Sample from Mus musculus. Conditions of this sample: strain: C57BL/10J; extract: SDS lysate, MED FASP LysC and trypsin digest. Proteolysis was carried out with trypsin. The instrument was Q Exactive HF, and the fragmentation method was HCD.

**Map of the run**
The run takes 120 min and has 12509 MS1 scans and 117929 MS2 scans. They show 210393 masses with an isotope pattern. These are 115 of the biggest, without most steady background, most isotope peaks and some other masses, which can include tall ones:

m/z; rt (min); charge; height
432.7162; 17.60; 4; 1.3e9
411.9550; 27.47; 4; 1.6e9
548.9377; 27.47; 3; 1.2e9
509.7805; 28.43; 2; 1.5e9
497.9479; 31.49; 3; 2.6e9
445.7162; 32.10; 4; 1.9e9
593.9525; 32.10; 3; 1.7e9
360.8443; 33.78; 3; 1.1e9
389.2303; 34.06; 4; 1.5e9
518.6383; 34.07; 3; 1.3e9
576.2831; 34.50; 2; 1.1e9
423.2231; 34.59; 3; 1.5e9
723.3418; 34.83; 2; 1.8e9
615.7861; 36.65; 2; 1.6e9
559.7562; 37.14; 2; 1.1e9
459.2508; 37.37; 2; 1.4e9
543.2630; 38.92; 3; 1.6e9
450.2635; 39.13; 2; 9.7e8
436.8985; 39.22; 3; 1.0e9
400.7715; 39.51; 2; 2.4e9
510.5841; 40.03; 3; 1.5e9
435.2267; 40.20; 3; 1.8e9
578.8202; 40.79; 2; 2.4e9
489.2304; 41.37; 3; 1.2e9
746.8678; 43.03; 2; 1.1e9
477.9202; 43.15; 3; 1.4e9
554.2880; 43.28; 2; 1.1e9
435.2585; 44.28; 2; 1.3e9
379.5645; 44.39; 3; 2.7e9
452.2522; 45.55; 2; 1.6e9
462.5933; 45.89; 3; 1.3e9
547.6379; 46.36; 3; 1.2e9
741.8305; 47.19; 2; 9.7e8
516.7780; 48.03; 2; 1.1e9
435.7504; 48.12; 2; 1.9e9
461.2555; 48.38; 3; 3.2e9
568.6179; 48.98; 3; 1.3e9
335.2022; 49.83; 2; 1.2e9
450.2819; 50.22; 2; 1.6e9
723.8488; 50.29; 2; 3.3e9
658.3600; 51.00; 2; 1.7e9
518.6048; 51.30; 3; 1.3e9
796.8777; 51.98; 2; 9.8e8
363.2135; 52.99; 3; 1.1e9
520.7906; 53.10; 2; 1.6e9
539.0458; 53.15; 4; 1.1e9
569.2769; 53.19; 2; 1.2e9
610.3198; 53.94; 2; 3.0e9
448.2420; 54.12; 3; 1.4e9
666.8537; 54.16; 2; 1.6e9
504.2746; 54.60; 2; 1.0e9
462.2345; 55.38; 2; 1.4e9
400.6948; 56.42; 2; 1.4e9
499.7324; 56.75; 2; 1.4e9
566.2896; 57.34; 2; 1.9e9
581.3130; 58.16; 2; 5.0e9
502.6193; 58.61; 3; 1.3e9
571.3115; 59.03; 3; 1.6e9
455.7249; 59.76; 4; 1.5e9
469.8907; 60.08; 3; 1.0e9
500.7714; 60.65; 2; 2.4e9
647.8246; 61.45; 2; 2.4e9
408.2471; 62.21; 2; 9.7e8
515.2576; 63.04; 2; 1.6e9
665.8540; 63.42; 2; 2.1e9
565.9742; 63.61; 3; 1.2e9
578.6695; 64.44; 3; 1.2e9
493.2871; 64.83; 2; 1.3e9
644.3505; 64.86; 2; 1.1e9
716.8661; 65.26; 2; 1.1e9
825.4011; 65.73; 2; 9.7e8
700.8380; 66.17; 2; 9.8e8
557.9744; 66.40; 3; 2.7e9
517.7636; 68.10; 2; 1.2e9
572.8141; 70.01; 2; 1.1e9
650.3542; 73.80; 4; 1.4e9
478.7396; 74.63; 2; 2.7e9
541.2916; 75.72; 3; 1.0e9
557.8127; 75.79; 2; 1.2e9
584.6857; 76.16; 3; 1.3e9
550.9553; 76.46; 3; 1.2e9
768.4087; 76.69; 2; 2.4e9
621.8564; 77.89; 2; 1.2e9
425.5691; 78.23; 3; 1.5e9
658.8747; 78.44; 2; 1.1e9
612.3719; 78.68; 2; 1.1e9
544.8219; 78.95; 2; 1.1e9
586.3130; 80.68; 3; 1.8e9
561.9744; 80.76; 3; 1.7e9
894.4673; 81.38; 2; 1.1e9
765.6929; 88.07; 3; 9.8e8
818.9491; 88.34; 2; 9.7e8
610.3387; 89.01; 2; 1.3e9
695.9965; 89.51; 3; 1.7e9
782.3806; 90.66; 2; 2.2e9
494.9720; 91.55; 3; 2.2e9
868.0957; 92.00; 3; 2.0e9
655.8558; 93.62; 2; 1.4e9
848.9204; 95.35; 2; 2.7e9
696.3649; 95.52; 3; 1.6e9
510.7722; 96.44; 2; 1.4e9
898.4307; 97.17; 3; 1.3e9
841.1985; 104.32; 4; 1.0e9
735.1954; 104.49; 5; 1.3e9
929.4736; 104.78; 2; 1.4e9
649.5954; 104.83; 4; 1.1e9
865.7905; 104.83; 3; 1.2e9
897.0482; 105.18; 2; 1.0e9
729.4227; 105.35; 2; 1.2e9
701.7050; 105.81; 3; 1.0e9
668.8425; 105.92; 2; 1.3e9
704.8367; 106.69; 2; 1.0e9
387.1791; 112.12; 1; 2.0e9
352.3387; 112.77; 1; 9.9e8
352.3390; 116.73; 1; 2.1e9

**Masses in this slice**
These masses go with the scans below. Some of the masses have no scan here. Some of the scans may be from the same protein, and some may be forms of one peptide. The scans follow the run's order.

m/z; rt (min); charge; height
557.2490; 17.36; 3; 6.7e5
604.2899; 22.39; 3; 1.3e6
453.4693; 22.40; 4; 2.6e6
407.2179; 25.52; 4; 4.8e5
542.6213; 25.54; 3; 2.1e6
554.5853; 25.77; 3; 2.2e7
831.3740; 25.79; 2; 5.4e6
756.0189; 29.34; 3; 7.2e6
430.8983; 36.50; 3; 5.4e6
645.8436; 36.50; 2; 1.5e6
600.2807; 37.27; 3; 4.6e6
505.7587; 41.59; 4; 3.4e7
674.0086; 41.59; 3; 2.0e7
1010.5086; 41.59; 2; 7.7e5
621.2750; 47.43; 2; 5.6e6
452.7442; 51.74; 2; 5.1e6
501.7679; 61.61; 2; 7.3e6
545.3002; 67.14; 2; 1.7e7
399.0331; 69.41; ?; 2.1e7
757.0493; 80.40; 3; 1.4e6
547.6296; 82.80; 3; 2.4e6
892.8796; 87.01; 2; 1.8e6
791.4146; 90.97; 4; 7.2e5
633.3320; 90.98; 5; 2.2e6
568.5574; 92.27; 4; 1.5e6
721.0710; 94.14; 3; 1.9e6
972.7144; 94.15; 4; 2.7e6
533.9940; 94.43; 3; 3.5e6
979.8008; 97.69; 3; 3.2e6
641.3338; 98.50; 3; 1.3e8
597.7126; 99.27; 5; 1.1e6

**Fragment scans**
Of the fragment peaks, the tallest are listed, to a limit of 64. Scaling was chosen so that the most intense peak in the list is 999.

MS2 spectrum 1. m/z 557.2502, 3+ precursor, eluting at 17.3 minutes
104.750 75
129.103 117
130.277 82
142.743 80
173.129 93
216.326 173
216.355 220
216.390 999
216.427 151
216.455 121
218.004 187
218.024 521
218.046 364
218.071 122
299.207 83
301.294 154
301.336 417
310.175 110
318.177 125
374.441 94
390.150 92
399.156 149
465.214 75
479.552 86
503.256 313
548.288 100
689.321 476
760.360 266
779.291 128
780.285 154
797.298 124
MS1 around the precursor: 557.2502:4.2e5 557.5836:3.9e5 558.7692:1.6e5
What each peak is: 129.10 -> y1-H2O, 318.18 -> y4, 390.15 -> b7-H2O++, 399.16 -> b7++, 503.26 -> y6, 689.32 -> y8, 760.36 -> y9, 779.29 -> b7-H2O, 797.30 -> b7
Best candidate: QHQGQCDLAGEGQGGGK
How sure: fairly high, 90%
Not ruled out: none in contention

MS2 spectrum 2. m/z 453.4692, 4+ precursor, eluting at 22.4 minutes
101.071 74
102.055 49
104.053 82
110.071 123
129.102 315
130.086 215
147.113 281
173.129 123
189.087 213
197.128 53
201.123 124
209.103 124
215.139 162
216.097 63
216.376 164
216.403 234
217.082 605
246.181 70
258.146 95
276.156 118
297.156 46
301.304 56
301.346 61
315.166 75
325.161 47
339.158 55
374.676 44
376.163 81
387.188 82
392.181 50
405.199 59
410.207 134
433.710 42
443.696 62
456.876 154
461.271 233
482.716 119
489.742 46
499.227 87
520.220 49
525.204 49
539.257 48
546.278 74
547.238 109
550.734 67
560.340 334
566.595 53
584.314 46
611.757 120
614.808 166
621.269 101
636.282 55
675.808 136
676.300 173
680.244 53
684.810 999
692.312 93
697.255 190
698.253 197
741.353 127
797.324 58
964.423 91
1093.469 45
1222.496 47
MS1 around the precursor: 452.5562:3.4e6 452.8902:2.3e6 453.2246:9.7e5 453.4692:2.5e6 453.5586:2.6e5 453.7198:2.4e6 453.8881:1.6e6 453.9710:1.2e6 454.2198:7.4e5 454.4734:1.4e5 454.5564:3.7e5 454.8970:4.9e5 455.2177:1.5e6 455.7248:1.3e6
What each peak is: 102.06 -> Imm-E, 110.07 -> Imm-H, 129.10 -> y1-H2O, 130.09 -> y1-NH3, 147.11 -> y1, 173.13 -> a2, 201.12 -> b2, 258.15 -> y2-H2O, 276.16 -> y2, 387.19 -> y3-H2O, 405.20 -> y3, 443.70 -> y8++, 456.88 -> y12+++, 520.22 -> y4, 566.60 -> y15+++, 621.27 -> y5, 636.28 -> y11++, 675.81 -> y12-H2O++, 676.30 -> y12-NH3++, 684.81 -> y12++, 692.31 -> y6, 741.35 -> y13++
Best candidate: ISEIPNRDGHATDEEK
How sure: high, 99%
Not ruled out: none in contention
Looks chimeric with: AHSDGGDGVVSQVK/3 at m/z 452.56, with 209.10 -> b2, 246.18 -> y2, 461.27 -> y4, 525.20 -> b6, 560.34 -> y5, 697.26 -> b8

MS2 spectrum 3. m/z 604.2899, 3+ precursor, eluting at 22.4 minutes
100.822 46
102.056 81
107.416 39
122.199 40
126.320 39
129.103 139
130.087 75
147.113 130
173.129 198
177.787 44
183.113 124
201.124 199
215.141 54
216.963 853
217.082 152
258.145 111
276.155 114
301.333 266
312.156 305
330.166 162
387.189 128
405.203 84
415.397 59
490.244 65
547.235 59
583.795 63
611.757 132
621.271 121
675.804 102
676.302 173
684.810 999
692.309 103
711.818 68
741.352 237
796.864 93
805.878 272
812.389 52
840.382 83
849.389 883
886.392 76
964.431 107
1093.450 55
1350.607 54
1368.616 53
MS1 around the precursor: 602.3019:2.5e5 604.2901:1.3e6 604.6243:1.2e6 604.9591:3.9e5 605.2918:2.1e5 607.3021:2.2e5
The same neutral mass as scan 2, in a different charge state and at about the same time. Recurring here: that scan's b2, y1, y2, y3, y5, y6, y12++ and y13++.
What each peak is: 102.06 -> Imm-E, 129.10 -> y1-H2O, 130.09 -> y1-NH3, 147.11 -> y1, 173.13 -> a2, 183.11 -> b2-H2O, 201.12 -> b2, 217.08 -> internal SE, 258.15 -> y2-H2O, 276.16 -> y2, 312.16 -> b3-H2O, 330.17 -> b3, 387.19 -> y3-H2O, 405.20 -> y3, 621.27 -> y5, 675.80 -> y12-H2O++, 676.30 -> y12-NH3++, 684.81 -> y12++, 692.31 -> y6, 741.35 -> y13++, 796.86 -> y14-H2O++, 805.88 -> y14++, 840.38 -> y15-H2O++, 849.39 -> y15++, 886.39 -> y8, 1350.61 -> y12-H2O, 1368.62 -> y12
Best candidate: ISEIPNRDGHATDEEK
How sure: high, 99%
Not ruled out: none in contention

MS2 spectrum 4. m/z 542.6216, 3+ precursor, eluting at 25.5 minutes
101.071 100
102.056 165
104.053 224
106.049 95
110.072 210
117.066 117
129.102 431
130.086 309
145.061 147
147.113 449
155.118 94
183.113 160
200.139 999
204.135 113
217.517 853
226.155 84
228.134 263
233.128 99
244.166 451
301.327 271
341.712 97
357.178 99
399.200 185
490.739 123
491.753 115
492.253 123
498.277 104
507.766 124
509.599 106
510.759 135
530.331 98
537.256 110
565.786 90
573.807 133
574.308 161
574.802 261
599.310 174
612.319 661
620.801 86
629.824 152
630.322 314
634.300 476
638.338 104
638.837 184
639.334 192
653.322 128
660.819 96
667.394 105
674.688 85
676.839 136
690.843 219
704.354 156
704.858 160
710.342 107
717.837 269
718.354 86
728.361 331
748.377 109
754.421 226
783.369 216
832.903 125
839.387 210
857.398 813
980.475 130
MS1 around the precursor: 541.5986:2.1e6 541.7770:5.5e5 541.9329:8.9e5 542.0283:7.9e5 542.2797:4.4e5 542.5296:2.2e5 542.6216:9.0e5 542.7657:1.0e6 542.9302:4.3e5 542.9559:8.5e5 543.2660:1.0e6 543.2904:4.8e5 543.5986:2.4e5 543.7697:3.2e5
What each peak is: 101.07 -> Imm-Q, 110.07 -> Imm-H, 129.10 -> y1-H2O, 130.09 -> y1-NH3, 147.11 -> y1, 498.28 -> b4, 507.77 -> y9++, 530.33 -> y5, 612.32 -> b5, 634.30 -> b11++, 667.39 -> y6, 690.84 -> b12++, 754.42 -> y7
Best candidate: NRVQNPYSHGNIVK
How sure: high, 99%
Not ruled out: none in contention
Looks chimeric with: NLEESLHDK/2 at m/z 542.77, with 228.13 -> b2, 357.18 -> b3, 399.20 -> y3, 728.36 -> y6, 857.40 -> y7

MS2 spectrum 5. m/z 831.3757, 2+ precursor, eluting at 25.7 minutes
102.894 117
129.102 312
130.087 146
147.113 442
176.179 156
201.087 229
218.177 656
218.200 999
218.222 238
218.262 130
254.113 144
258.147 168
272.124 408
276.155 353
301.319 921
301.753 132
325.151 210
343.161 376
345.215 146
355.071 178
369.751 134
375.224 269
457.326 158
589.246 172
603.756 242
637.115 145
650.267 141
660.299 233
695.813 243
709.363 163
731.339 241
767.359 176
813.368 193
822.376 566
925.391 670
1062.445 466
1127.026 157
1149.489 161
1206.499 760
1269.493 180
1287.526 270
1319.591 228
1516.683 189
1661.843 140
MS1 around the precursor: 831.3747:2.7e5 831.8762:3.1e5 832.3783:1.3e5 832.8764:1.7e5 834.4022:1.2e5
What each peak is: 129.10 -> y1-H2O, 130.09 -> y1-NH3, 147.11 -> y1, 201.09 -> b2, 254.11 -> b3-H2O, 258.15 -> y2-H2O, 272.12 -> b3, 276.16 -> y2, 325.15 -> b4-H2O, 343.16 -> b4, 375.22 -> y3, 603.76 -> y12++, 660.30 -> y13++, 695.81 -> y14++, 731.34 -> y15++, 822.38 -> precursor-H2O++, 925.39 -> y9, 1062.45 -> y10, 1149.49 -> y11, 1206.50 -> y12, 1287.53 -> b14, 1319.59 -> y13
Best candidate: EAAALGSHGSCSSEVEK
How sure: high, 99%
Not ruled out: none in contention

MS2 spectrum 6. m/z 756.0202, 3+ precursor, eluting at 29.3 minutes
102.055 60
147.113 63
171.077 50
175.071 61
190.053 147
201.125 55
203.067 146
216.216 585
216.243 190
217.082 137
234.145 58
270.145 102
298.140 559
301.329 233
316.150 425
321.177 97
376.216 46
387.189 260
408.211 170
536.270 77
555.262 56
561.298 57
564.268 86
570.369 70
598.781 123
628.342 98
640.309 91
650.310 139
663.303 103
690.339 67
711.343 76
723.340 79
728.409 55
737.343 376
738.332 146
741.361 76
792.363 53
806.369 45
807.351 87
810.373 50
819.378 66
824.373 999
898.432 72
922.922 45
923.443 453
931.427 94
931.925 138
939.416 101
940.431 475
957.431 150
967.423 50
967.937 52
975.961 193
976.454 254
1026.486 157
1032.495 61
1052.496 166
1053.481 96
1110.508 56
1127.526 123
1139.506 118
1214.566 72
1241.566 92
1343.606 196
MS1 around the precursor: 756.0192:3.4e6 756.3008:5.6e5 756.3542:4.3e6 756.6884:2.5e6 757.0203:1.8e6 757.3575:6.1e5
What each peak is: 102.06 -> Imm-E, 147.11 -> y1, 175.07 -> a2, 201.13 -> internal SL, 203.07 -> b2, 217.08 -> internal SE, 234.15 -> y2, 298.14 -> b3-H2O, 316.15 -> b3, 321.18 -> y3, 387.19 -> b4, 408.21 -> y4, 536.27 -> y5, 555.26 -> b10-H2O++, 564.27 -> b10++, 598.78 -> b11-H2O++, 640.31 -> internal PREEQ, 650.31 -> y6, 663.30 -> b12-H2O++, 737.34 -> y7, 806.37 -> y8-H2O, 807.35 -> y8-NH3, 824.37 -> y8, 898.43 -> b8, 923.44 -> y9, 931.43 -> y17-H2O++, 931.93 -> y17-NH3++, 940.43 -> y17++, 975.96 -> y18++, 976.45 -> y18++ 13C, 1026.49 -> b9, 1032.50 -> y19++, 1110.51 -> b10-NH3, 1127.53 -> b10, 1214.57 -> b11, 1343.61 -> b12
Best candidate: DSLAPREEQTSEVSSNQSSSK
How sure: high, 99%
Not ruled out: none in contention

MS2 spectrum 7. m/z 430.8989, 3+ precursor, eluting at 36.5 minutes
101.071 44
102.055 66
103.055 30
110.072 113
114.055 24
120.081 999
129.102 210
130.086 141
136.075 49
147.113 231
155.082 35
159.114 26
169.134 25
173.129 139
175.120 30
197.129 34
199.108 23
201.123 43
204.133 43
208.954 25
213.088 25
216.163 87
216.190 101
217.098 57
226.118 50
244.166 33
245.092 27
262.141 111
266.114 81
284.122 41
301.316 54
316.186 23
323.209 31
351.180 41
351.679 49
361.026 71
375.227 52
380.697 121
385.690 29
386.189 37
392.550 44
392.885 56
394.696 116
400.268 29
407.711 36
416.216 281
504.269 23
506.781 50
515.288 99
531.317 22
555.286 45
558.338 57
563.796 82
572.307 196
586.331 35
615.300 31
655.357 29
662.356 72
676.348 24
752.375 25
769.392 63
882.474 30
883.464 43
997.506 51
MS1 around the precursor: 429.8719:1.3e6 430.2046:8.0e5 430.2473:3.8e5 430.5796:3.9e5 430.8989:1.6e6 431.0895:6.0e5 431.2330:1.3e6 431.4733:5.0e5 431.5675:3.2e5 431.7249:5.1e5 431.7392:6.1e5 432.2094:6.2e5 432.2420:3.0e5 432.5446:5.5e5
What each peak is: 101.07 -> Imm-Q, 102.06 -> Imm-E, 120.08 -> Imm-F, 129.10 -> y1-H2O, 130.09 -> y1-NH3, 147.11 -> y1, 245.09 -> b2-NH3, 262.14 -> y2, 375.23 -> y3, 504.27 -> y4, 506.78 -> y8-NH3++, 515.29 -> y8++, 563.80 -> b9-H2O++, 572.31 -> y9++, 615.30 -> y5-NH3
Best candidate: FNQRLQELDK
How sure: high, 99%
Not ruled out: none in contention

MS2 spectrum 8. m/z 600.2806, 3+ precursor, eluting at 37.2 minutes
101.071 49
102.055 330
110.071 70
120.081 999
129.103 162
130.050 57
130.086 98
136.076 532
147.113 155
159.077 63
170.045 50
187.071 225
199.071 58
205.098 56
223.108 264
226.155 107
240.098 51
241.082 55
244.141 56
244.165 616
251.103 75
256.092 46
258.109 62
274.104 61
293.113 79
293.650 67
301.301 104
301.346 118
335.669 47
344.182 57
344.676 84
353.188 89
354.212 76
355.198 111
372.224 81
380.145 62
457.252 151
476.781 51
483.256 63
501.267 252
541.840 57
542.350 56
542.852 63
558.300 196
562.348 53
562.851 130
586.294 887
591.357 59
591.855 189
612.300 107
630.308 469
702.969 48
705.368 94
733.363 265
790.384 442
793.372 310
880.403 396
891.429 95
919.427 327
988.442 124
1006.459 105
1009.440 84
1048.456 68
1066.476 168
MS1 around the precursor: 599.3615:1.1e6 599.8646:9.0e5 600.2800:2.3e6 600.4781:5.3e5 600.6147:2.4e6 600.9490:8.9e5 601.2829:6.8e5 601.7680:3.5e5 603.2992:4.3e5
What each peak is: 101.07 -> Imm-Q, 102.06 -> Imm-E, 120.08 -> Imm-F, 129.10 -> y1-H2O, 130.09 -> y1-NH3, 136.08 -> Imm-Y, 147.11 -> y1, 159.08 -> internal GE-CO, 187.07 -> internal GE, 205.10 -> internal FG, 223.11 -> internal SY-CO, 226.16 -> y2-H2O, 240.10 -> internal EQ-H2O, 244.14 -> b2, 244.17 -> y2, 251.10 -> internal SY, 256.09 -> internal GES-H2O, 258.11 -> internal EQ, 274.10 -> internal GES, 293.11 -> internal YE, 293.65 -> b5++, 354.21 -> y3-H2O, 355.20 -> y3-NH3, 372.22 -> y3, 380.15 -> internal ESY, 457.25 -> b4, 483.26 -> y4-H2O, 501.27 -> y4, 558.30 -> a5, 586.29 -> b5, 612.30 -> y5-H2O, 630.31 -> y5, 705.37 -> a6, 733.36 -> b6, 790.38 -> b7, 793.37 -> y6, 880.40 -> y7, 891.43 -> a8, 919.43 -> b8, 988.44 -> b9-H2O, 1006.46 -> b9, 1009.44 -> y8, 1048.46 -> y9-H2O, 1066.48 -> y9
Best candidate: SRVNEFGESYEEQPK
How sure: high, 99%
Not ruled out: none in contention

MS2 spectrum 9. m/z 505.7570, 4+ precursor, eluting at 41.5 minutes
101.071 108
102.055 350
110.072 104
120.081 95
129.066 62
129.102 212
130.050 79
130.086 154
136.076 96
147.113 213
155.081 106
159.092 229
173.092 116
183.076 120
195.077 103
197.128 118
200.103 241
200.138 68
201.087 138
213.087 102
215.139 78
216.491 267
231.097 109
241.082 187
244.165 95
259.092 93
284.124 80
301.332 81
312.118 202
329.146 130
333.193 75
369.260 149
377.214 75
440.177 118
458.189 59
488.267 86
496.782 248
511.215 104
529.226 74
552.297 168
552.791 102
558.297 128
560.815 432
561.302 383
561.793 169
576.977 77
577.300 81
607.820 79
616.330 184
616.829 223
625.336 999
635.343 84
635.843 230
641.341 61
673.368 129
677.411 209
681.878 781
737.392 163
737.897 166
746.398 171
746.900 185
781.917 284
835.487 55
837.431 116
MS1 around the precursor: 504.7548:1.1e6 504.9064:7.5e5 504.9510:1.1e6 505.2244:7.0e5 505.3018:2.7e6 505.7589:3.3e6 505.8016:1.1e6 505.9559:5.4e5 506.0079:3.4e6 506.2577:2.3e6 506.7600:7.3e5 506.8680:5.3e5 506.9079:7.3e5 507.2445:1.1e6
What each peak is: 101.07 -> Imm-Q, 102.06 -> a1, 129.10 -> y1-H2O, 130.09 -> y1-NH3, 136.08 -> Imm-Y, 147.11 -> y1, 173.09 -> internal EA-CO, 183.08 -> internal EA-H2O, 200.10 -> internal AQ, 201.09 -> internal EA, 231.10 -> a2, 241.08 -> b2-H2O, 259.09 -> b2, 312.12 -> b3-H2O, 329.15 -> internal EAQ, 440.18 -> b4-H2O, 458.19 -> b4, 488.27 -> y7-NH3++, 496.78 -> y7++, 511.22 -> b5-H2O, 529.23 -> b5, 552.30 -> y8-NH3++, 560.82 -> y8++, 616.33 -> y9-H2O++, 616.83 -> y9-NH3++, 625.34 -> y9++, 673.37 -> y10-NH3++, 681.88 -> y10++, 737.39 -> y11-H2O++, 737.90 -> y11-H2O++ 13C, 746.40 -> y11++, 746.90 -> y11++ 13C, 781.92 -> y12++, 837.43 -> y13-NH3++
Best candidate: EEAQAEIEQYRLQREK
How sure: high, 99%
Not ruled out: none in contention

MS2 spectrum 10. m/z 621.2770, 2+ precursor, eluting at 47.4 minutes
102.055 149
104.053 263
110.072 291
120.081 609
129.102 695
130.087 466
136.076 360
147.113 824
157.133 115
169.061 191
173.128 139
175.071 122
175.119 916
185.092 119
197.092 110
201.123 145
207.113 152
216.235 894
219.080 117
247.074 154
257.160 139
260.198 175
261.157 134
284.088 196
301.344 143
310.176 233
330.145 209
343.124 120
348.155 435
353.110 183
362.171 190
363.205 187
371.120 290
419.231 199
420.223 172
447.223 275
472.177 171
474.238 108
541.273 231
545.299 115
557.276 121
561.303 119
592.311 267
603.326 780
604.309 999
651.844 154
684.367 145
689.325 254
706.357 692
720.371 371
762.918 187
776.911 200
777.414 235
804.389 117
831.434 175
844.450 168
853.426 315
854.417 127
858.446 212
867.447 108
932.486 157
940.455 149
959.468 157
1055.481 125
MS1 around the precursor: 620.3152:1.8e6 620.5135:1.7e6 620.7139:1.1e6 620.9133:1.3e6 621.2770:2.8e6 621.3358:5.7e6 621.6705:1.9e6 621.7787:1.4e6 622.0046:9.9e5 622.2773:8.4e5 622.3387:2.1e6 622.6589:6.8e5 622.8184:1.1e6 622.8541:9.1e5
What each peak is: 102.06 -> a1, 120.08 -> Imm-F, 129.10 -> y1-H2O, 130.09 -> y1-NH3, 147.11 -> y1, 169.06 -> b2-H2O, 260.20 -> y2, 284.09 -> b3-H2O, 363.21 -> y3, 371.12 -> b4-H2O, 474.24 -> y4-NH3, 592.31 -> y5, 689.33 -> y6-NH3, 706.36 -> y6, 853.43 -> y7, 940.46 -> y8, 1055.48 -> y9
Best candidate: EGDSFNTQCLK
How sure: high, 99%
Not ruled out: none in contention

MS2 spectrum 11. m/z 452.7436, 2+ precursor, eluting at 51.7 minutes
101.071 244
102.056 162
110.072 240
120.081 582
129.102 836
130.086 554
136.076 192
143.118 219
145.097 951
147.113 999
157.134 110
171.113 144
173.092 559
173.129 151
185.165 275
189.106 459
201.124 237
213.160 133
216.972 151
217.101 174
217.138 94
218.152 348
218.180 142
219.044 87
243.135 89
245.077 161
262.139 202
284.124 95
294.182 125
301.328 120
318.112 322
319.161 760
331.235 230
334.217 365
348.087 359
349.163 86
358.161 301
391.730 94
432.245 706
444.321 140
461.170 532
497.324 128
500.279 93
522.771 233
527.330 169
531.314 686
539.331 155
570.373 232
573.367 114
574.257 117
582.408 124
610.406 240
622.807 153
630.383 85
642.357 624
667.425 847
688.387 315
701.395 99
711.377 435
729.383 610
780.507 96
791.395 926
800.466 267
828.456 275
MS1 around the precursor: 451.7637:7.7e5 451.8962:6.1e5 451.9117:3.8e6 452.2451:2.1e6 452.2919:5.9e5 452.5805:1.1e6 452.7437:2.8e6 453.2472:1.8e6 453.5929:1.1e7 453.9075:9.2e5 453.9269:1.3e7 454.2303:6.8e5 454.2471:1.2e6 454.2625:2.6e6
What each peak is: 102.06 -> Imm-E, 129.10 -> y1-H2O, 130.09 -> y1-NH3, 147.11 -> y1, 189.11 -> a2, 201.12 -> y2-NH3, 217.10 -> b2, 218.15 -> y2, 331.24 -> y3, 348.09 -> internal CDE, 358.16 -> internal DEL, 444.32 -> y4, 461.17 -> b4, 573.37 -> y5, 574.26 -> b5, 688.39 -> y6, 791.40 -> y7
Best candidate: ICDELIAK
How sure: high, 99%
Not ruled out: none in contention
Looks chimeric with: LRSIGDSVVIGDK/3 at m/z 453.59, with 262.14 -> y2, 319.16 -> y3, 432.25 -> y4, 527.33 -> b5, 531.31 -> y5, 630.38 -> y6, 642.36 -> b6, 828.46 -> b8

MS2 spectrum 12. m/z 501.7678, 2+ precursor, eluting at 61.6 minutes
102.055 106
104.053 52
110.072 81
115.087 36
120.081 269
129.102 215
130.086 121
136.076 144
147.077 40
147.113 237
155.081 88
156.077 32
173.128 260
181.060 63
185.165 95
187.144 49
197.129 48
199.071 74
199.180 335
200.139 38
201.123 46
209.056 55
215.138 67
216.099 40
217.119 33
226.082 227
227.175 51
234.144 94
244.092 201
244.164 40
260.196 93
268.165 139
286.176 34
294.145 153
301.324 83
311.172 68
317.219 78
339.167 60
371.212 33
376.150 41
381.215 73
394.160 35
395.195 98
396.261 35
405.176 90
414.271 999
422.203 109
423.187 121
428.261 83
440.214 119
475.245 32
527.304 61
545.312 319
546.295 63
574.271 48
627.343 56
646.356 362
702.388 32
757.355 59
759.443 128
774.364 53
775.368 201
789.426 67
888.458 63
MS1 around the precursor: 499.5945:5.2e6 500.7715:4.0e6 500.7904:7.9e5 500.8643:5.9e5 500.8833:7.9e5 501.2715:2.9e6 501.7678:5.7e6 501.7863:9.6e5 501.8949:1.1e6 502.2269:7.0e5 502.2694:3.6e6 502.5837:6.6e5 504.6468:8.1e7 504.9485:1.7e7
What each peak is: 102.06 -> a1, 104.05 -> Imm-M, 129.10 -> y1-H2O, 130.09 -> y1-NH3, 147.11 -> y1, 155.08 -> internal PG, 187.14 -> internal LT-CO, 197.13 -> internal LT-H2O, 215.14 -> internal LT, 216.10 -> a2, 226.08 -> b2-H2O, 244.09 -> b2, 260.20 -> y2, 268.17 -> internal PGL, 317.22 -> y3, 339.17 -> b3-H2O, 396.26 -> y4-H2O, 414.27 -> y4, 440.21 -> b4-H2O, 545.31 -> y5, 646.36 -> y6, 759.44 -> y7
Best candidate: ENLTMPGLK
How sure: high, 99%
Not ruled out: none in contention

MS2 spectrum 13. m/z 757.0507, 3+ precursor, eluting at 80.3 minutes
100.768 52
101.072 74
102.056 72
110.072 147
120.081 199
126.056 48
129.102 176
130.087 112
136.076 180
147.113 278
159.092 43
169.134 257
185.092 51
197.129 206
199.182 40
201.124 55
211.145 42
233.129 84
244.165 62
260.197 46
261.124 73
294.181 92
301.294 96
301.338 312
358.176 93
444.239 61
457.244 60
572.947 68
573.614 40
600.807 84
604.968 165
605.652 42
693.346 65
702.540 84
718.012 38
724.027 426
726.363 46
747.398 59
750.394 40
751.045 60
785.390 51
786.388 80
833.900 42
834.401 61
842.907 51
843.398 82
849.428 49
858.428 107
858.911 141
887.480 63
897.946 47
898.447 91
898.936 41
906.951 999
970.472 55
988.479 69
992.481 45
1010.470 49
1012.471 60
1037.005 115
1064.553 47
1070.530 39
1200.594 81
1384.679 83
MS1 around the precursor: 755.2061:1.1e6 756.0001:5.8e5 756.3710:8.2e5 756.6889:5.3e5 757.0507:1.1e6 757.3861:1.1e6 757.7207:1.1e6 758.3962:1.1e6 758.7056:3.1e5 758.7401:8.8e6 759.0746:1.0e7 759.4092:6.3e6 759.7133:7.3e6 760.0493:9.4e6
What each peak is: 102.06 -> Imm-E, 120.08 -> Imm-F, 129.10 -> y1-H2O, 130.09 -> y1-NH3, 136.08 -> Imm-Y, 147.11 -> y1, 169.13 -> a2, 185.09 -> internal PS, 197.13 -> b2, 233.13 -> internal PY-CO, 261.12 -> internal PY, 294.18 -> b3, 358.18 -> internal PPY, 444.24 -> y7++, 457.24 -> b4, 600.81 -> y10++, 724.03 -> y19+++, 751.05 -> precursor-H2O+++, 849.43 -> y15-H2O++, 858.43 -> y15++, 887.48 -> y7, 897.95 -> y16-H2O++, 898.45 -> y16-NH3++, 906.95 -> y16++, 988.48 -> y17++, 1037.01 -> y18++, 1200.59 -> y10, 1384.68 -> y12
Best candidate: VPPYPPSFPSPSEPMRNLEK
How sure: fairly high, 90%
Not ruled out: none in contention

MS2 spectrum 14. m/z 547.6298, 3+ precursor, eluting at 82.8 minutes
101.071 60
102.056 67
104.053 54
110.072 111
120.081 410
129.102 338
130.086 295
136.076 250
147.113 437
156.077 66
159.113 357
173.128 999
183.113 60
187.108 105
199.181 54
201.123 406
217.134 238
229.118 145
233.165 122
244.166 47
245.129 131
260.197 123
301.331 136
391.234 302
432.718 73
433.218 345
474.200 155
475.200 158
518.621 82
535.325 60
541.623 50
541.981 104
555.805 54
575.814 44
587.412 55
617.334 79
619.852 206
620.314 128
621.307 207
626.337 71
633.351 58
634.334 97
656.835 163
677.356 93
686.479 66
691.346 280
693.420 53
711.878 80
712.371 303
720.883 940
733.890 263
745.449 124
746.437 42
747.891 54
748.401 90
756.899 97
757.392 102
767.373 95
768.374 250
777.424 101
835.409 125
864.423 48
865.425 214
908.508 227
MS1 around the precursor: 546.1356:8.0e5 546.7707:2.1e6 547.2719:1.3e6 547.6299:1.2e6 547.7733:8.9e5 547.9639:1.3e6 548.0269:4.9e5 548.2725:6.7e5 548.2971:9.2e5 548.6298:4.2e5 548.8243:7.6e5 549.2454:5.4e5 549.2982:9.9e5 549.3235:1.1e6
What each peak is: 102.06 -> Imm-E, 120.08 -> Imm-F, 129.10 -> y1-H2O, 130.09 -> y1-NH3, 136.08 -> Imm-Y, 147.11 -> y1, 173.13 -> a2, 183.11 -> b2-H2O, 201.12 -> b2, 229.12 -> internal DL, 260.20 -> y2, 518.62 -> y12+++, 541.62 -> precursor-H2O+++, 619.85 -> y9++, 691.35 -> b11++, 711.88 -> y11-H2O++, 712.37 -> y11-NH3++, 720.88 -> y11++, 747.89 -> b12++, 777.42 -> y12++
Best candidate: SLSDLFRRYENLK
How sure: fairly high, 95%
Not ruled out: none in contention

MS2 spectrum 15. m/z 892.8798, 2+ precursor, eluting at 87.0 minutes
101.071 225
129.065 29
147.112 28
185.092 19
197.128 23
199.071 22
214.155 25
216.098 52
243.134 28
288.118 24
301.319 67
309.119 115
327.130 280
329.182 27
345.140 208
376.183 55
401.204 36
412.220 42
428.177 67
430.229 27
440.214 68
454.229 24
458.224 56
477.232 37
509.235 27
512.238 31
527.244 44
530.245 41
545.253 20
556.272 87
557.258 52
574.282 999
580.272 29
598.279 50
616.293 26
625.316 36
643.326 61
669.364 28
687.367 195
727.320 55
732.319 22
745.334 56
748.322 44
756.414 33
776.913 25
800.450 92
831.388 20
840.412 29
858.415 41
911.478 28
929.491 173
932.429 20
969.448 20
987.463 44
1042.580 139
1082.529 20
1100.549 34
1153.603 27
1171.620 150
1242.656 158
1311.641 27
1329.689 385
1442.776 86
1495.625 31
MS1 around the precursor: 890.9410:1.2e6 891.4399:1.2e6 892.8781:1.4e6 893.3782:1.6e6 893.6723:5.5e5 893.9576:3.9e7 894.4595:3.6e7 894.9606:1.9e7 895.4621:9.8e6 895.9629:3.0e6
What each peak is: 147.11 -> y1, 454.23 -> y4, 732.32 -> y6, 748.32 -> y13++, 831.39 -> y7, 932.43 -> y8, 1495.63 -> y13
Best candidate: SCVPSCFETVYDGYSK
How sure: fairly high, 90%
Not ruled out: none in contention

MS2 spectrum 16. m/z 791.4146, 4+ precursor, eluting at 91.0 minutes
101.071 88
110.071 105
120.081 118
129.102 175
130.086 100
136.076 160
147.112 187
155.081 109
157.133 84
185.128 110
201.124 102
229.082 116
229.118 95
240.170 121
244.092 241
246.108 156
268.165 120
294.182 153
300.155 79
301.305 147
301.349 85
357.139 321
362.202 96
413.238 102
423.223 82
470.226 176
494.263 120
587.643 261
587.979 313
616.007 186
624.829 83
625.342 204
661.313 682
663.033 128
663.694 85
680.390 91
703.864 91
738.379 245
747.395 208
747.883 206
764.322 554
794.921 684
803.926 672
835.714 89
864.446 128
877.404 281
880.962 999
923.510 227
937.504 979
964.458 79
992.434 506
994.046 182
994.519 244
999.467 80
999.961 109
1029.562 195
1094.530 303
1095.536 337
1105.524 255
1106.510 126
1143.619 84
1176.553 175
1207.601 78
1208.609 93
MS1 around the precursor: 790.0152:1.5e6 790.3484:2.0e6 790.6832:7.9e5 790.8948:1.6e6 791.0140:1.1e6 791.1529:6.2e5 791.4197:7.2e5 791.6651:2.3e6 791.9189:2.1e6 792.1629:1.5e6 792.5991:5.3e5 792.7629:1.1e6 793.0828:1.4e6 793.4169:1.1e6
What each peak is: 101.07 -> Imm-Q, 110.07 -> Imm-H, 129.10 -> y1-H2O, 130.09 -> y1-NH3, 136.08 -> Imm-Y, 147.11 -> y1, 155.08 -> internal PG, 157.13 -> internal LA-CO, 185.13 -> internal LA, 201.12 -> internal SI, 229.12 -> internal LD, 246.11 -> internal SAS, 268.17 -> internal IPG, 300.16 -> internal ALD, 362.20 -> y3, 413.24 -> internal LALD, 587.64 -> b17+++, 587.98 -> b17+++ 13C, 624.83 -> b11++, 625.34 -> b18+++, 661.31 -> y6, 663.03 -> b19+++, 703.86 -> b13++, 738.38 -> b14-H2O++, 764.32 -> y7, 794.92 -> b15-H2O++, 803.93 -> b15++, 877.40 -> y8, 880.96 -> b17++, 937.50 -> b18++, 992.43 -> y9, 994.05 -> b19++, 1029.56 -> b20++, 1105.52 -> y10, 1143.62 -> b22++, 1176.55 -> y11
Best candidate: YRQVASHVGLHSASIPGILALDLCPSDTNK
How sure: fairly high, 90%
Not ruled out: none in contention

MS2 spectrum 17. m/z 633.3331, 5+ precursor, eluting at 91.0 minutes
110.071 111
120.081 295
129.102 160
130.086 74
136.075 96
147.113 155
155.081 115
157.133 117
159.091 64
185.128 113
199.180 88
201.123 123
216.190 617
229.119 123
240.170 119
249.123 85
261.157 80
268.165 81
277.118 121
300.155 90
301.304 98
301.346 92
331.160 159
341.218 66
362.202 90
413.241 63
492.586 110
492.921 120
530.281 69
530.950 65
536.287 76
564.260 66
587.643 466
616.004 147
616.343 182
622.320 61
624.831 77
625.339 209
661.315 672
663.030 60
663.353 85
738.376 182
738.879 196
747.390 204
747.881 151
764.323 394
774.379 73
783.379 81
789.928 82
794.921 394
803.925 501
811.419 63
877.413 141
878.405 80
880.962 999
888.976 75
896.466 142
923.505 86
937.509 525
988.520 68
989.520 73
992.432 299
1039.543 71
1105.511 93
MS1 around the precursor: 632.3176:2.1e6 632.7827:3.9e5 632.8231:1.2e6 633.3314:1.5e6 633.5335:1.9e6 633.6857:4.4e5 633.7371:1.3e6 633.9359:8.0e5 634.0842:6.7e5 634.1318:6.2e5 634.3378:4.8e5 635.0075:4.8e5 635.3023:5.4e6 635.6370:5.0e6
Same neutral mass as scan 16, at another charge and at about the same time. Shared peaks include that scan's b19+++, y1, y3, y6, y7, y8, y9 and y10.
What each peak is: 110.07 -> Imm-H, 129.10 -> y1-H2O, 130.09 -> y1-NH3, 136.08 -> Imm-Y, 147.11 -> y1, 155.08 -> internal PG, 157.13 -> internal LA-CO, 185.13 -> internal LA, 201.12 -> internal SI, 229.12 -> internal LD, 261.16 -> y2, 268.17 -> internal IPG, 300.16 -> internal ALD, 331.16 -> y6++, 362.20 -> y3, 413.24 -> internal LALD, 536.29 -> b15+++, 564.26 -> y5, 587.64 -> b17+++, 624.83 -> b11++, 625.34 -> b18+++, 661.32 -> y6, 663.03 -> b19+++, 738.38 -> b14-H2O++, 738.88 -> b14-NH3++, 747.39 -> b14++, 764.32 -> y7, 794.92 -> b15-H2O++, 803.93 -> b15++, 877.41 -> y8, 880.96 -> b17++, 937.51 -> b18++, 992.43 -> y9, 1105.51 -> y10
Best candidate: YRQVASHVGLHSASIPGILALDLCPSDTNK
How sure: high, 99%
Not ruled out: none in contention

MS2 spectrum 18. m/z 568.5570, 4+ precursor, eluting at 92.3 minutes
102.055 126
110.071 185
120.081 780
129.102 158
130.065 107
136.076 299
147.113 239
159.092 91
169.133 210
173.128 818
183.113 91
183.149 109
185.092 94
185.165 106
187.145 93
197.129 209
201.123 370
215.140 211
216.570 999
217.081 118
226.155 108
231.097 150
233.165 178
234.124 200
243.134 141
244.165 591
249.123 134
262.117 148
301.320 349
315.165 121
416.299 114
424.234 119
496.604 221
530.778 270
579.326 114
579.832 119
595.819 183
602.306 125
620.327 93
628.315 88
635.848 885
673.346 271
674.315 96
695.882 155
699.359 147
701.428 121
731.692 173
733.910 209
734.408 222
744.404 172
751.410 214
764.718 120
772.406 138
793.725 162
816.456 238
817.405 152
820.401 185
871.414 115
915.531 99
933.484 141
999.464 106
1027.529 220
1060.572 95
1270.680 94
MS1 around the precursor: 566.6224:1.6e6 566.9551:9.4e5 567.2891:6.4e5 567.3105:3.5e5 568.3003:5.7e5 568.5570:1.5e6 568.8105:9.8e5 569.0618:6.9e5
What each peak is: 102.06 -> Imm-E, 110.07 -> Imm-H, 120.08 -> Imm-F, 129.10 -> y1-H2O, 147.11 -> y1, 169.13 -> internal PV-CO, 173.13 -> a2, 183.11 -> b2-H2O, 187.15 -> internal IT-CO, 197.13 -> internal PV, 201.12 -> b2, 215.14 -> internal IT, 226.16 -> y2-H2O, 231.10 -> internal TE, 234.12 -> internal NF-CO, 243.13 -> internal EI, 244.17 -> y2, 249.12 -> internal FT, 262.12 -> internal NF, 315.17 -> b3, 424.23 -> y12+++, 530.78 -> y10++, 635.85 -> y12++, 674.32 -> b6-H2O, 733.91 -> y14++, 734.41 -> y14++ 13C, 1027.53 -> y19-NH3++, 1270.68 -> y12
Best candidate: SLNFTEIPVPLHDGHITGVPK
How sure: fairly high, 90%
Not ruled out: none in contention

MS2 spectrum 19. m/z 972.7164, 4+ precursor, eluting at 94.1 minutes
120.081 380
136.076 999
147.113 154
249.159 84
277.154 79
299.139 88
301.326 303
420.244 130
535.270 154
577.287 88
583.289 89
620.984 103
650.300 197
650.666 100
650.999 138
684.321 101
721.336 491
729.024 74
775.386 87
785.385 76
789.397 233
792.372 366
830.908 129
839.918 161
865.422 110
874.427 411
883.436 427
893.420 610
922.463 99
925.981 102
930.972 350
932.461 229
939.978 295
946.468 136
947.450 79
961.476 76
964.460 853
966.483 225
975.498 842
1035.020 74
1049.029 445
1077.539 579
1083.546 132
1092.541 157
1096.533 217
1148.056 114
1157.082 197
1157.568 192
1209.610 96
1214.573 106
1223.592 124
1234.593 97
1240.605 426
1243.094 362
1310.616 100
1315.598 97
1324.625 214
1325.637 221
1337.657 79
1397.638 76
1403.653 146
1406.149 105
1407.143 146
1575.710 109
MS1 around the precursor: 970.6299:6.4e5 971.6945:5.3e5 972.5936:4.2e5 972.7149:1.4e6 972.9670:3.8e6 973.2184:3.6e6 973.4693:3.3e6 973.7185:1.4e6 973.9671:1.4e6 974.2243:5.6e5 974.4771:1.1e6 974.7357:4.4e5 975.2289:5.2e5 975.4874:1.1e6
What each peak is: 120.08 -> Imm-F, 136.08 -> Imm-Y, 147.11 -> y1, 249.16 -> internal YL-CO, 277.15 -> internal YL, 420.24 -> y4, 535.27 -> y5, 583.29 -> b5-NH3, 650.30 -> y6, 650.67 -> b19+++, 651.00 -> b19+++ 13C, 684.32 -> b13++, 721.34 -> y7, 785.39 -> b7, 789.40 -> b15++, 792.37 -> y8, 830.91 -> b16-H2O++, 839.92 -> b16++, 874.43 -> b17-H2O++, 883.44 -> b17++, 893.42 -> y9, 930.97 -> b18-H2O++, 932.46 -> b8, 939.98 -> b18++, 964.46 -> y10, 966.48 -> b19-H2O++, 975.50 -> b19++, 1049.03 -> b20++, 1077.54 -> y11, 1083.55 -> b21-H2O++, 1092.54 -> b21++, 1148.06 -> b22-H2O++, 1157.08 -> b22++, 1214.57 -> b23++, 1223.59 -> b11, 1234.59 -> b24-NH3++, 1240.61 -> y12, 1243.09 -> b24++, 1310.62 -> b12, 1315.60 -> b25-H2O++, 1324.63 -> b25++, 1397.64 -> b26-NH3++, 1403.65 -> y13, 1406.15 -> b26++, 1575.71 -> y15
Best candidate: ERTNVANFPGHSGPITSIAFSEN(+0.98)GYYLATAADDSSVK
How sure: fairly high, 95%
Not ruled out: none in contention

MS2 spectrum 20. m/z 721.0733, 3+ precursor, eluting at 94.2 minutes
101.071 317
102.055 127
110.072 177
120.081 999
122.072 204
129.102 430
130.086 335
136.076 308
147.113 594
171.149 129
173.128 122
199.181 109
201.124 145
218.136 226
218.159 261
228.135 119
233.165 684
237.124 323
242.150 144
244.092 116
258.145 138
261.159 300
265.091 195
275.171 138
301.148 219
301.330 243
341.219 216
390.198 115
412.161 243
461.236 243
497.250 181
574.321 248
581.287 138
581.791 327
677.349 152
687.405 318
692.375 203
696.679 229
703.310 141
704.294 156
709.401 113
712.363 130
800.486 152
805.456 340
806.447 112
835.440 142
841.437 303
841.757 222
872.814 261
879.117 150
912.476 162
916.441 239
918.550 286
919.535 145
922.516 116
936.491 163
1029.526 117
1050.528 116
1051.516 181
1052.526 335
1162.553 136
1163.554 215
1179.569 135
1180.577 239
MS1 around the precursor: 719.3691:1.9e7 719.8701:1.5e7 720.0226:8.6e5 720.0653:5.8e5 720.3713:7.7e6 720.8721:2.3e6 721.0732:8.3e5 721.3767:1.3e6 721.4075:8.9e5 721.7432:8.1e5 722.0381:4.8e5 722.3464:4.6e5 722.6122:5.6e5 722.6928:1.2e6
What each peak is: 101.07 -> Imm-Q, 120.08 -> Imm-F, 129.10 -> y1-H2O, 130.09 -> y1-NH3, 147.11 -> y1, 258.15 -> y2-NH3, 275.17 -> y2, 341.22 -> internal NLL, 390.20 -> y3, 461.24 -> y4, 574.32 -> y5, 687.41 -> y6, 692.38 -> b6, 800.49 -> y7, 805.46 -> b7, 918.55 -> b8
Best candidate: STSRIFLLTNNNLLLADQK
How sure: high, 99%
Not ruled out: none in contention

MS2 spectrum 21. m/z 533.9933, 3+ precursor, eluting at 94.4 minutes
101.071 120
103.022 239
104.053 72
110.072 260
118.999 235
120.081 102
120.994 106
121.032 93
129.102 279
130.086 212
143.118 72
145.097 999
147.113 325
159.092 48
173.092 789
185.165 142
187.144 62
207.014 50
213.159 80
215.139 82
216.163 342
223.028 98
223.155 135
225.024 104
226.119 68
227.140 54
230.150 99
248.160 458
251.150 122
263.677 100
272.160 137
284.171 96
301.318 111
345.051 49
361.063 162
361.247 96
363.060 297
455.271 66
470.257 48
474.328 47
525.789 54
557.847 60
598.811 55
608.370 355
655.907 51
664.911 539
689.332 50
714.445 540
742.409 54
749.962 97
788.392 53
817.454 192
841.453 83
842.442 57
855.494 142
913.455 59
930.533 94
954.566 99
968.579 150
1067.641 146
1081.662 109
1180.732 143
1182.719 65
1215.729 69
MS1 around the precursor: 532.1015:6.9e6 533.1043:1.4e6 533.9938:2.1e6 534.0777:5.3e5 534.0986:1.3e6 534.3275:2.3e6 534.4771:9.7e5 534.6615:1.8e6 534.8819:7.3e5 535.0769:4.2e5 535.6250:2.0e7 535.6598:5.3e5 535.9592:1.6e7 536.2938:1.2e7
What each peak is: 129.10 -> y1-H2O, 130.09 -> y1-NH3, 145.10 -> a2, 147.11 -> y1, 173.09 -> b2, 185.17 -> internal VL-CO, 187.14 -> internal LT-CO, 213.16 -> internal VL, 215.14 -> internal LT, 230.15 -> y2-H2O, 248.16 -> y2, 272.16 -> b3, 361.25 -> y3, 474.33 -> y4, 557.85 -> y9++, 608.37 -> y10++, 655.91 -> y11-H2O++, 664.91 -> y11++, 714.45 -> y12++, 749.96 -> y13++, 1215.73 -> y10
Best candidate: TAVLTLIREEIITK
How sure: high, 99%
Not ruled out: none in contention

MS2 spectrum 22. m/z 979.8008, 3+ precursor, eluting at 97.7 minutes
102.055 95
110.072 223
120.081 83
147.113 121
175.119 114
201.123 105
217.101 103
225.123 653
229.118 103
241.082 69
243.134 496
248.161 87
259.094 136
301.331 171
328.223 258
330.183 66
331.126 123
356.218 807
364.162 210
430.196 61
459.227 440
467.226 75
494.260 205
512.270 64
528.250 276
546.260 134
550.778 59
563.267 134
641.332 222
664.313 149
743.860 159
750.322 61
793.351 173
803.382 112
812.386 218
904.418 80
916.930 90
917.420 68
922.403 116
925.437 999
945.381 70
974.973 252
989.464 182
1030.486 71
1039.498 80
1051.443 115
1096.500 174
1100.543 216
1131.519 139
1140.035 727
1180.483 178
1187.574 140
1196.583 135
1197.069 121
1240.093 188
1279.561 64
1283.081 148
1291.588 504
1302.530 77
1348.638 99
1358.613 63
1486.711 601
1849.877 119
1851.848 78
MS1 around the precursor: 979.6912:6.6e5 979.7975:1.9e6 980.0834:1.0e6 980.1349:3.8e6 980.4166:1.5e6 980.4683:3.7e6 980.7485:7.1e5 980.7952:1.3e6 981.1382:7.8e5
What each peak is: 102.06 -> a1, 110.07 -> Imm-H, 175.12 -> y1, 201.12 -> internal SI, 217.10 -> internal IC, 225.12 -> b2-H2O, 229.12 -> internal EV, 243.13 -> b2, 328.22 -> a3, 330.18 -> internal LIC, 331.13 -> internal SNE, 356.22 -> b3, 364.16 -> internal PEH, 430.20 -> internal SNEV, 459.23 -> b4, 467.23 -> y3, 528.25 -> b5-H2O, 546.26 -> b5, 550.78 -> y9++, 641.33 -> b6-H2O, 743.86 -> y13++, 803.38 -> y14-H2O++, 812.39 -> y14++, 904.42 -> y7, 916.93 -> y16-NH3++, 925.44 -> y16++, 974.97 -> y17++, 989.46 -> b9, 1030.49 -> y18-H2O++, 1039.50 -> y18++, 1096.50 -> y19++, 1100.54 -> y9, 1131.52 -> y20-NH3++, 1140.04 -> y20++, 1187.57 -> y10, 1196.58 -> y21++, 1240.09 -> y22++, 1283.08 -> y23-NH3++, 1291.59 -> y23++, 1486.71 -> y13, 1849.88 -> y16
Best candidate: (+42.01)-SLICSISNEVPEHPCVSPVSNHVYER
How sure: high, 99%
Not ruled out: none in contention

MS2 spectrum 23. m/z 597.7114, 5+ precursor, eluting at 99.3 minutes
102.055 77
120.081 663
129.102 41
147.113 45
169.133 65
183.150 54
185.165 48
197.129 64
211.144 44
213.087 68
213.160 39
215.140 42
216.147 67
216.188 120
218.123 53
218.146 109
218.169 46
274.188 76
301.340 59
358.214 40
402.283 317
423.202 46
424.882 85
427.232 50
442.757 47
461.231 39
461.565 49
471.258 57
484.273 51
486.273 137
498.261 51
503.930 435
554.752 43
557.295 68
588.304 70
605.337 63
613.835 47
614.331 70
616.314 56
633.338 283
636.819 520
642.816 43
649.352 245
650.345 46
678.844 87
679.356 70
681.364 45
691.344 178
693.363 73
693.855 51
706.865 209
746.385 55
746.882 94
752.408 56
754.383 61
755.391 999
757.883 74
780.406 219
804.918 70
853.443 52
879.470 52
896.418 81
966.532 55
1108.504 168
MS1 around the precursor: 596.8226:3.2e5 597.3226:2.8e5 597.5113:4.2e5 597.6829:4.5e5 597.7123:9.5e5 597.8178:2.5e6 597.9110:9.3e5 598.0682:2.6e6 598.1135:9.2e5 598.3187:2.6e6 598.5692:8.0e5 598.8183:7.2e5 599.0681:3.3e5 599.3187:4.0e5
What each peak is: 102.06 -> Imm-E, 120.08 -> Imm-F, 129.10 -> y1-H2O, 147.11 -> y1, 424.88 -> y11+++, 427.23 -> b9++, 557.30 -> b11++, 588.30 -> y10++, 614.33 -> b12++, 636.82 -> y11++, 678.84 -> b13++, 681.36 -> y6, 693.36 -> y12++, 754.38 -> b8, 755.39 -> b8 13C, 757.88 -> y13++, 853.44 -> b9, 966.53 -> b10
Best candidate: GPARSGVEVLFNELEIPVEEHSFGRSK at M+1
How sure: fairly high, 90%
Not ruled out: none in contention

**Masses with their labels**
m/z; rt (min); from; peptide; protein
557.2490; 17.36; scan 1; QHQGQCDLAGEGQGGGK; Efl1
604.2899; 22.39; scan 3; ISEIPNRDGHATDEEK; Tacc1
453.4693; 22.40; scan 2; ISEIPNRDGHATDEEK; Tacc1
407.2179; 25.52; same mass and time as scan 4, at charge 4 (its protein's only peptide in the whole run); NRVQNPYSHGNIVK; Zdhhc9 (rests on one peptide)
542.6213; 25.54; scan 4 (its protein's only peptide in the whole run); NRVQNPYSHGNIVK; Zdhhc9 (rests on one peptide)
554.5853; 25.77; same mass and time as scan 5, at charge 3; EAAALGSHGSCSSEVEK; Atp6v1g1
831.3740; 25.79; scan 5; EAAALGSHGSCSSEVEK; Atp6v1g1
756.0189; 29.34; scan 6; DSLAPREEQTSEVSSNQSSSK; Trappc12
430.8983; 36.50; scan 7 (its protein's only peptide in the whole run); FNQRLQELDK; Folh1 (rests on one peptide)
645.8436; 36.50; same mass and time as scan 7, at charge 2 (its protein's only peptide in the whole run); FNQRLQELDK; Folh1 (rests on one peptide)
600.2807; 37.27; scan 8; SRVNEFGESYEEQPK; Clptm1l
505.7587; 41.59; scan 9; EEAQAEIEQYRLQREK; Atp6v1g1
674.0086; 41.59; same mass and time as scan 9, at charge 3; EEAQAEIEQYRLQREK; Atp6v1g1
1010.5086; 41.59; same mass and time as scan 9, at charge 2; EEAQAEIEQYRLQREK; Atp6v1g1
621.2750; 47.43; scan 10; EGDSFNTQCLK; Trappc12
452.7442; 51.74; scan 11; ICDELIAK; Tacc1 (or a close relative)
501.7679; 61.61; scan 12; ENLTMPGLK; Trappc12
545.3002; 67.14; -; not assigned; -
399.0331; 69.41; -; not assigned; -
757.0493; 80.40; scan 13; VPPYPPSFPSPSEPMRNLEK; Jcad
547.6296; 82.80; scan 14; SLSDLFRRYENLK; Tacc1
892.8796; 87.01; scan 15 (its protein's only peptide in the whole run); SCVPSCFETVYDGYSK; Lynx1 (rests on one peptide)
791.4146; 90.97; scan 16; YRQVASHVGLHSASIPGILALDLCPSDTNK; Prpf19
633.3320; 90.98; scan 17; YRQVASHVGLHSASIPGILALDLCPSDTNK; Prpf19
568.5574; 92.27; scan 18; SLNFTEIPVPLHDGHITGVPK; Jcad
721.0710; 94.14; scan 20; STSRIFLLTNNNLLLADQK; Myo1b
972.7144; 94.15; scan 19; ERTNVANFPGHSGPITSIAFSEN(+0.98)GYYLATAADDSSVK; Prpf19
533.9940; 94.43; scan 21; TAVLTLIREEIITK; Tacc1
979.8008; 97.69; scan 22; (+42.01)-SLICSISNEVPEHPCVSPVSNHVYER; Prpf19
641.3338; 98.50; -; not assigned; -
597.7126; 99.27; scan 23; GPARSGVEVLFNELEIPVEEHSFGRSK at M+1; Myo1b

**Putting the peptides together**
- Scans 2, 3, 11, 14 and 21: 4 peptides of Transforming acidic coiled-coil-containing protein 1 (Tacc1, Q6Y685). These scans cover residues 490-505, 573-586, 656-668 and 762-769 of its 774 residues. 1 of the peptides could also come from a close relative.
- Scans 5 and 9: 2 peptides of V-type proton ATPase subunit G 1 (Atp6v1g1, Q9CR51). These scans cover residues 38-53 and 59-75 of its 118 residues.
- Scans 6, 10 and 12: 3 peptides of Trafficking protein particle complex subunit 12 (Trappc12, Q8K2L8). These scans cover residues 177-197, 398-406 and 785-795 of its 797 residues.
- Scans 13 and 18: 2 peptides of Junctional cadherin 5-associated protein (Jcad, Q5DTX6). These scans cover residues 235-275 of its 1320 residues.
- Scans 16, 17, 19 and 22: 3 peptides of Pre-mRNA-processing factor 19 (Prpf19, Q99KP6). These scans cover residues 2-27, 207-236 and 381-417 of its 504 residues.
- Scans 20 and 23: 2 peptides of Unconventional myosin-Ib (Myo1b, P46735). These scans cover residues 658-684 and 974-992 of its 1107 residues.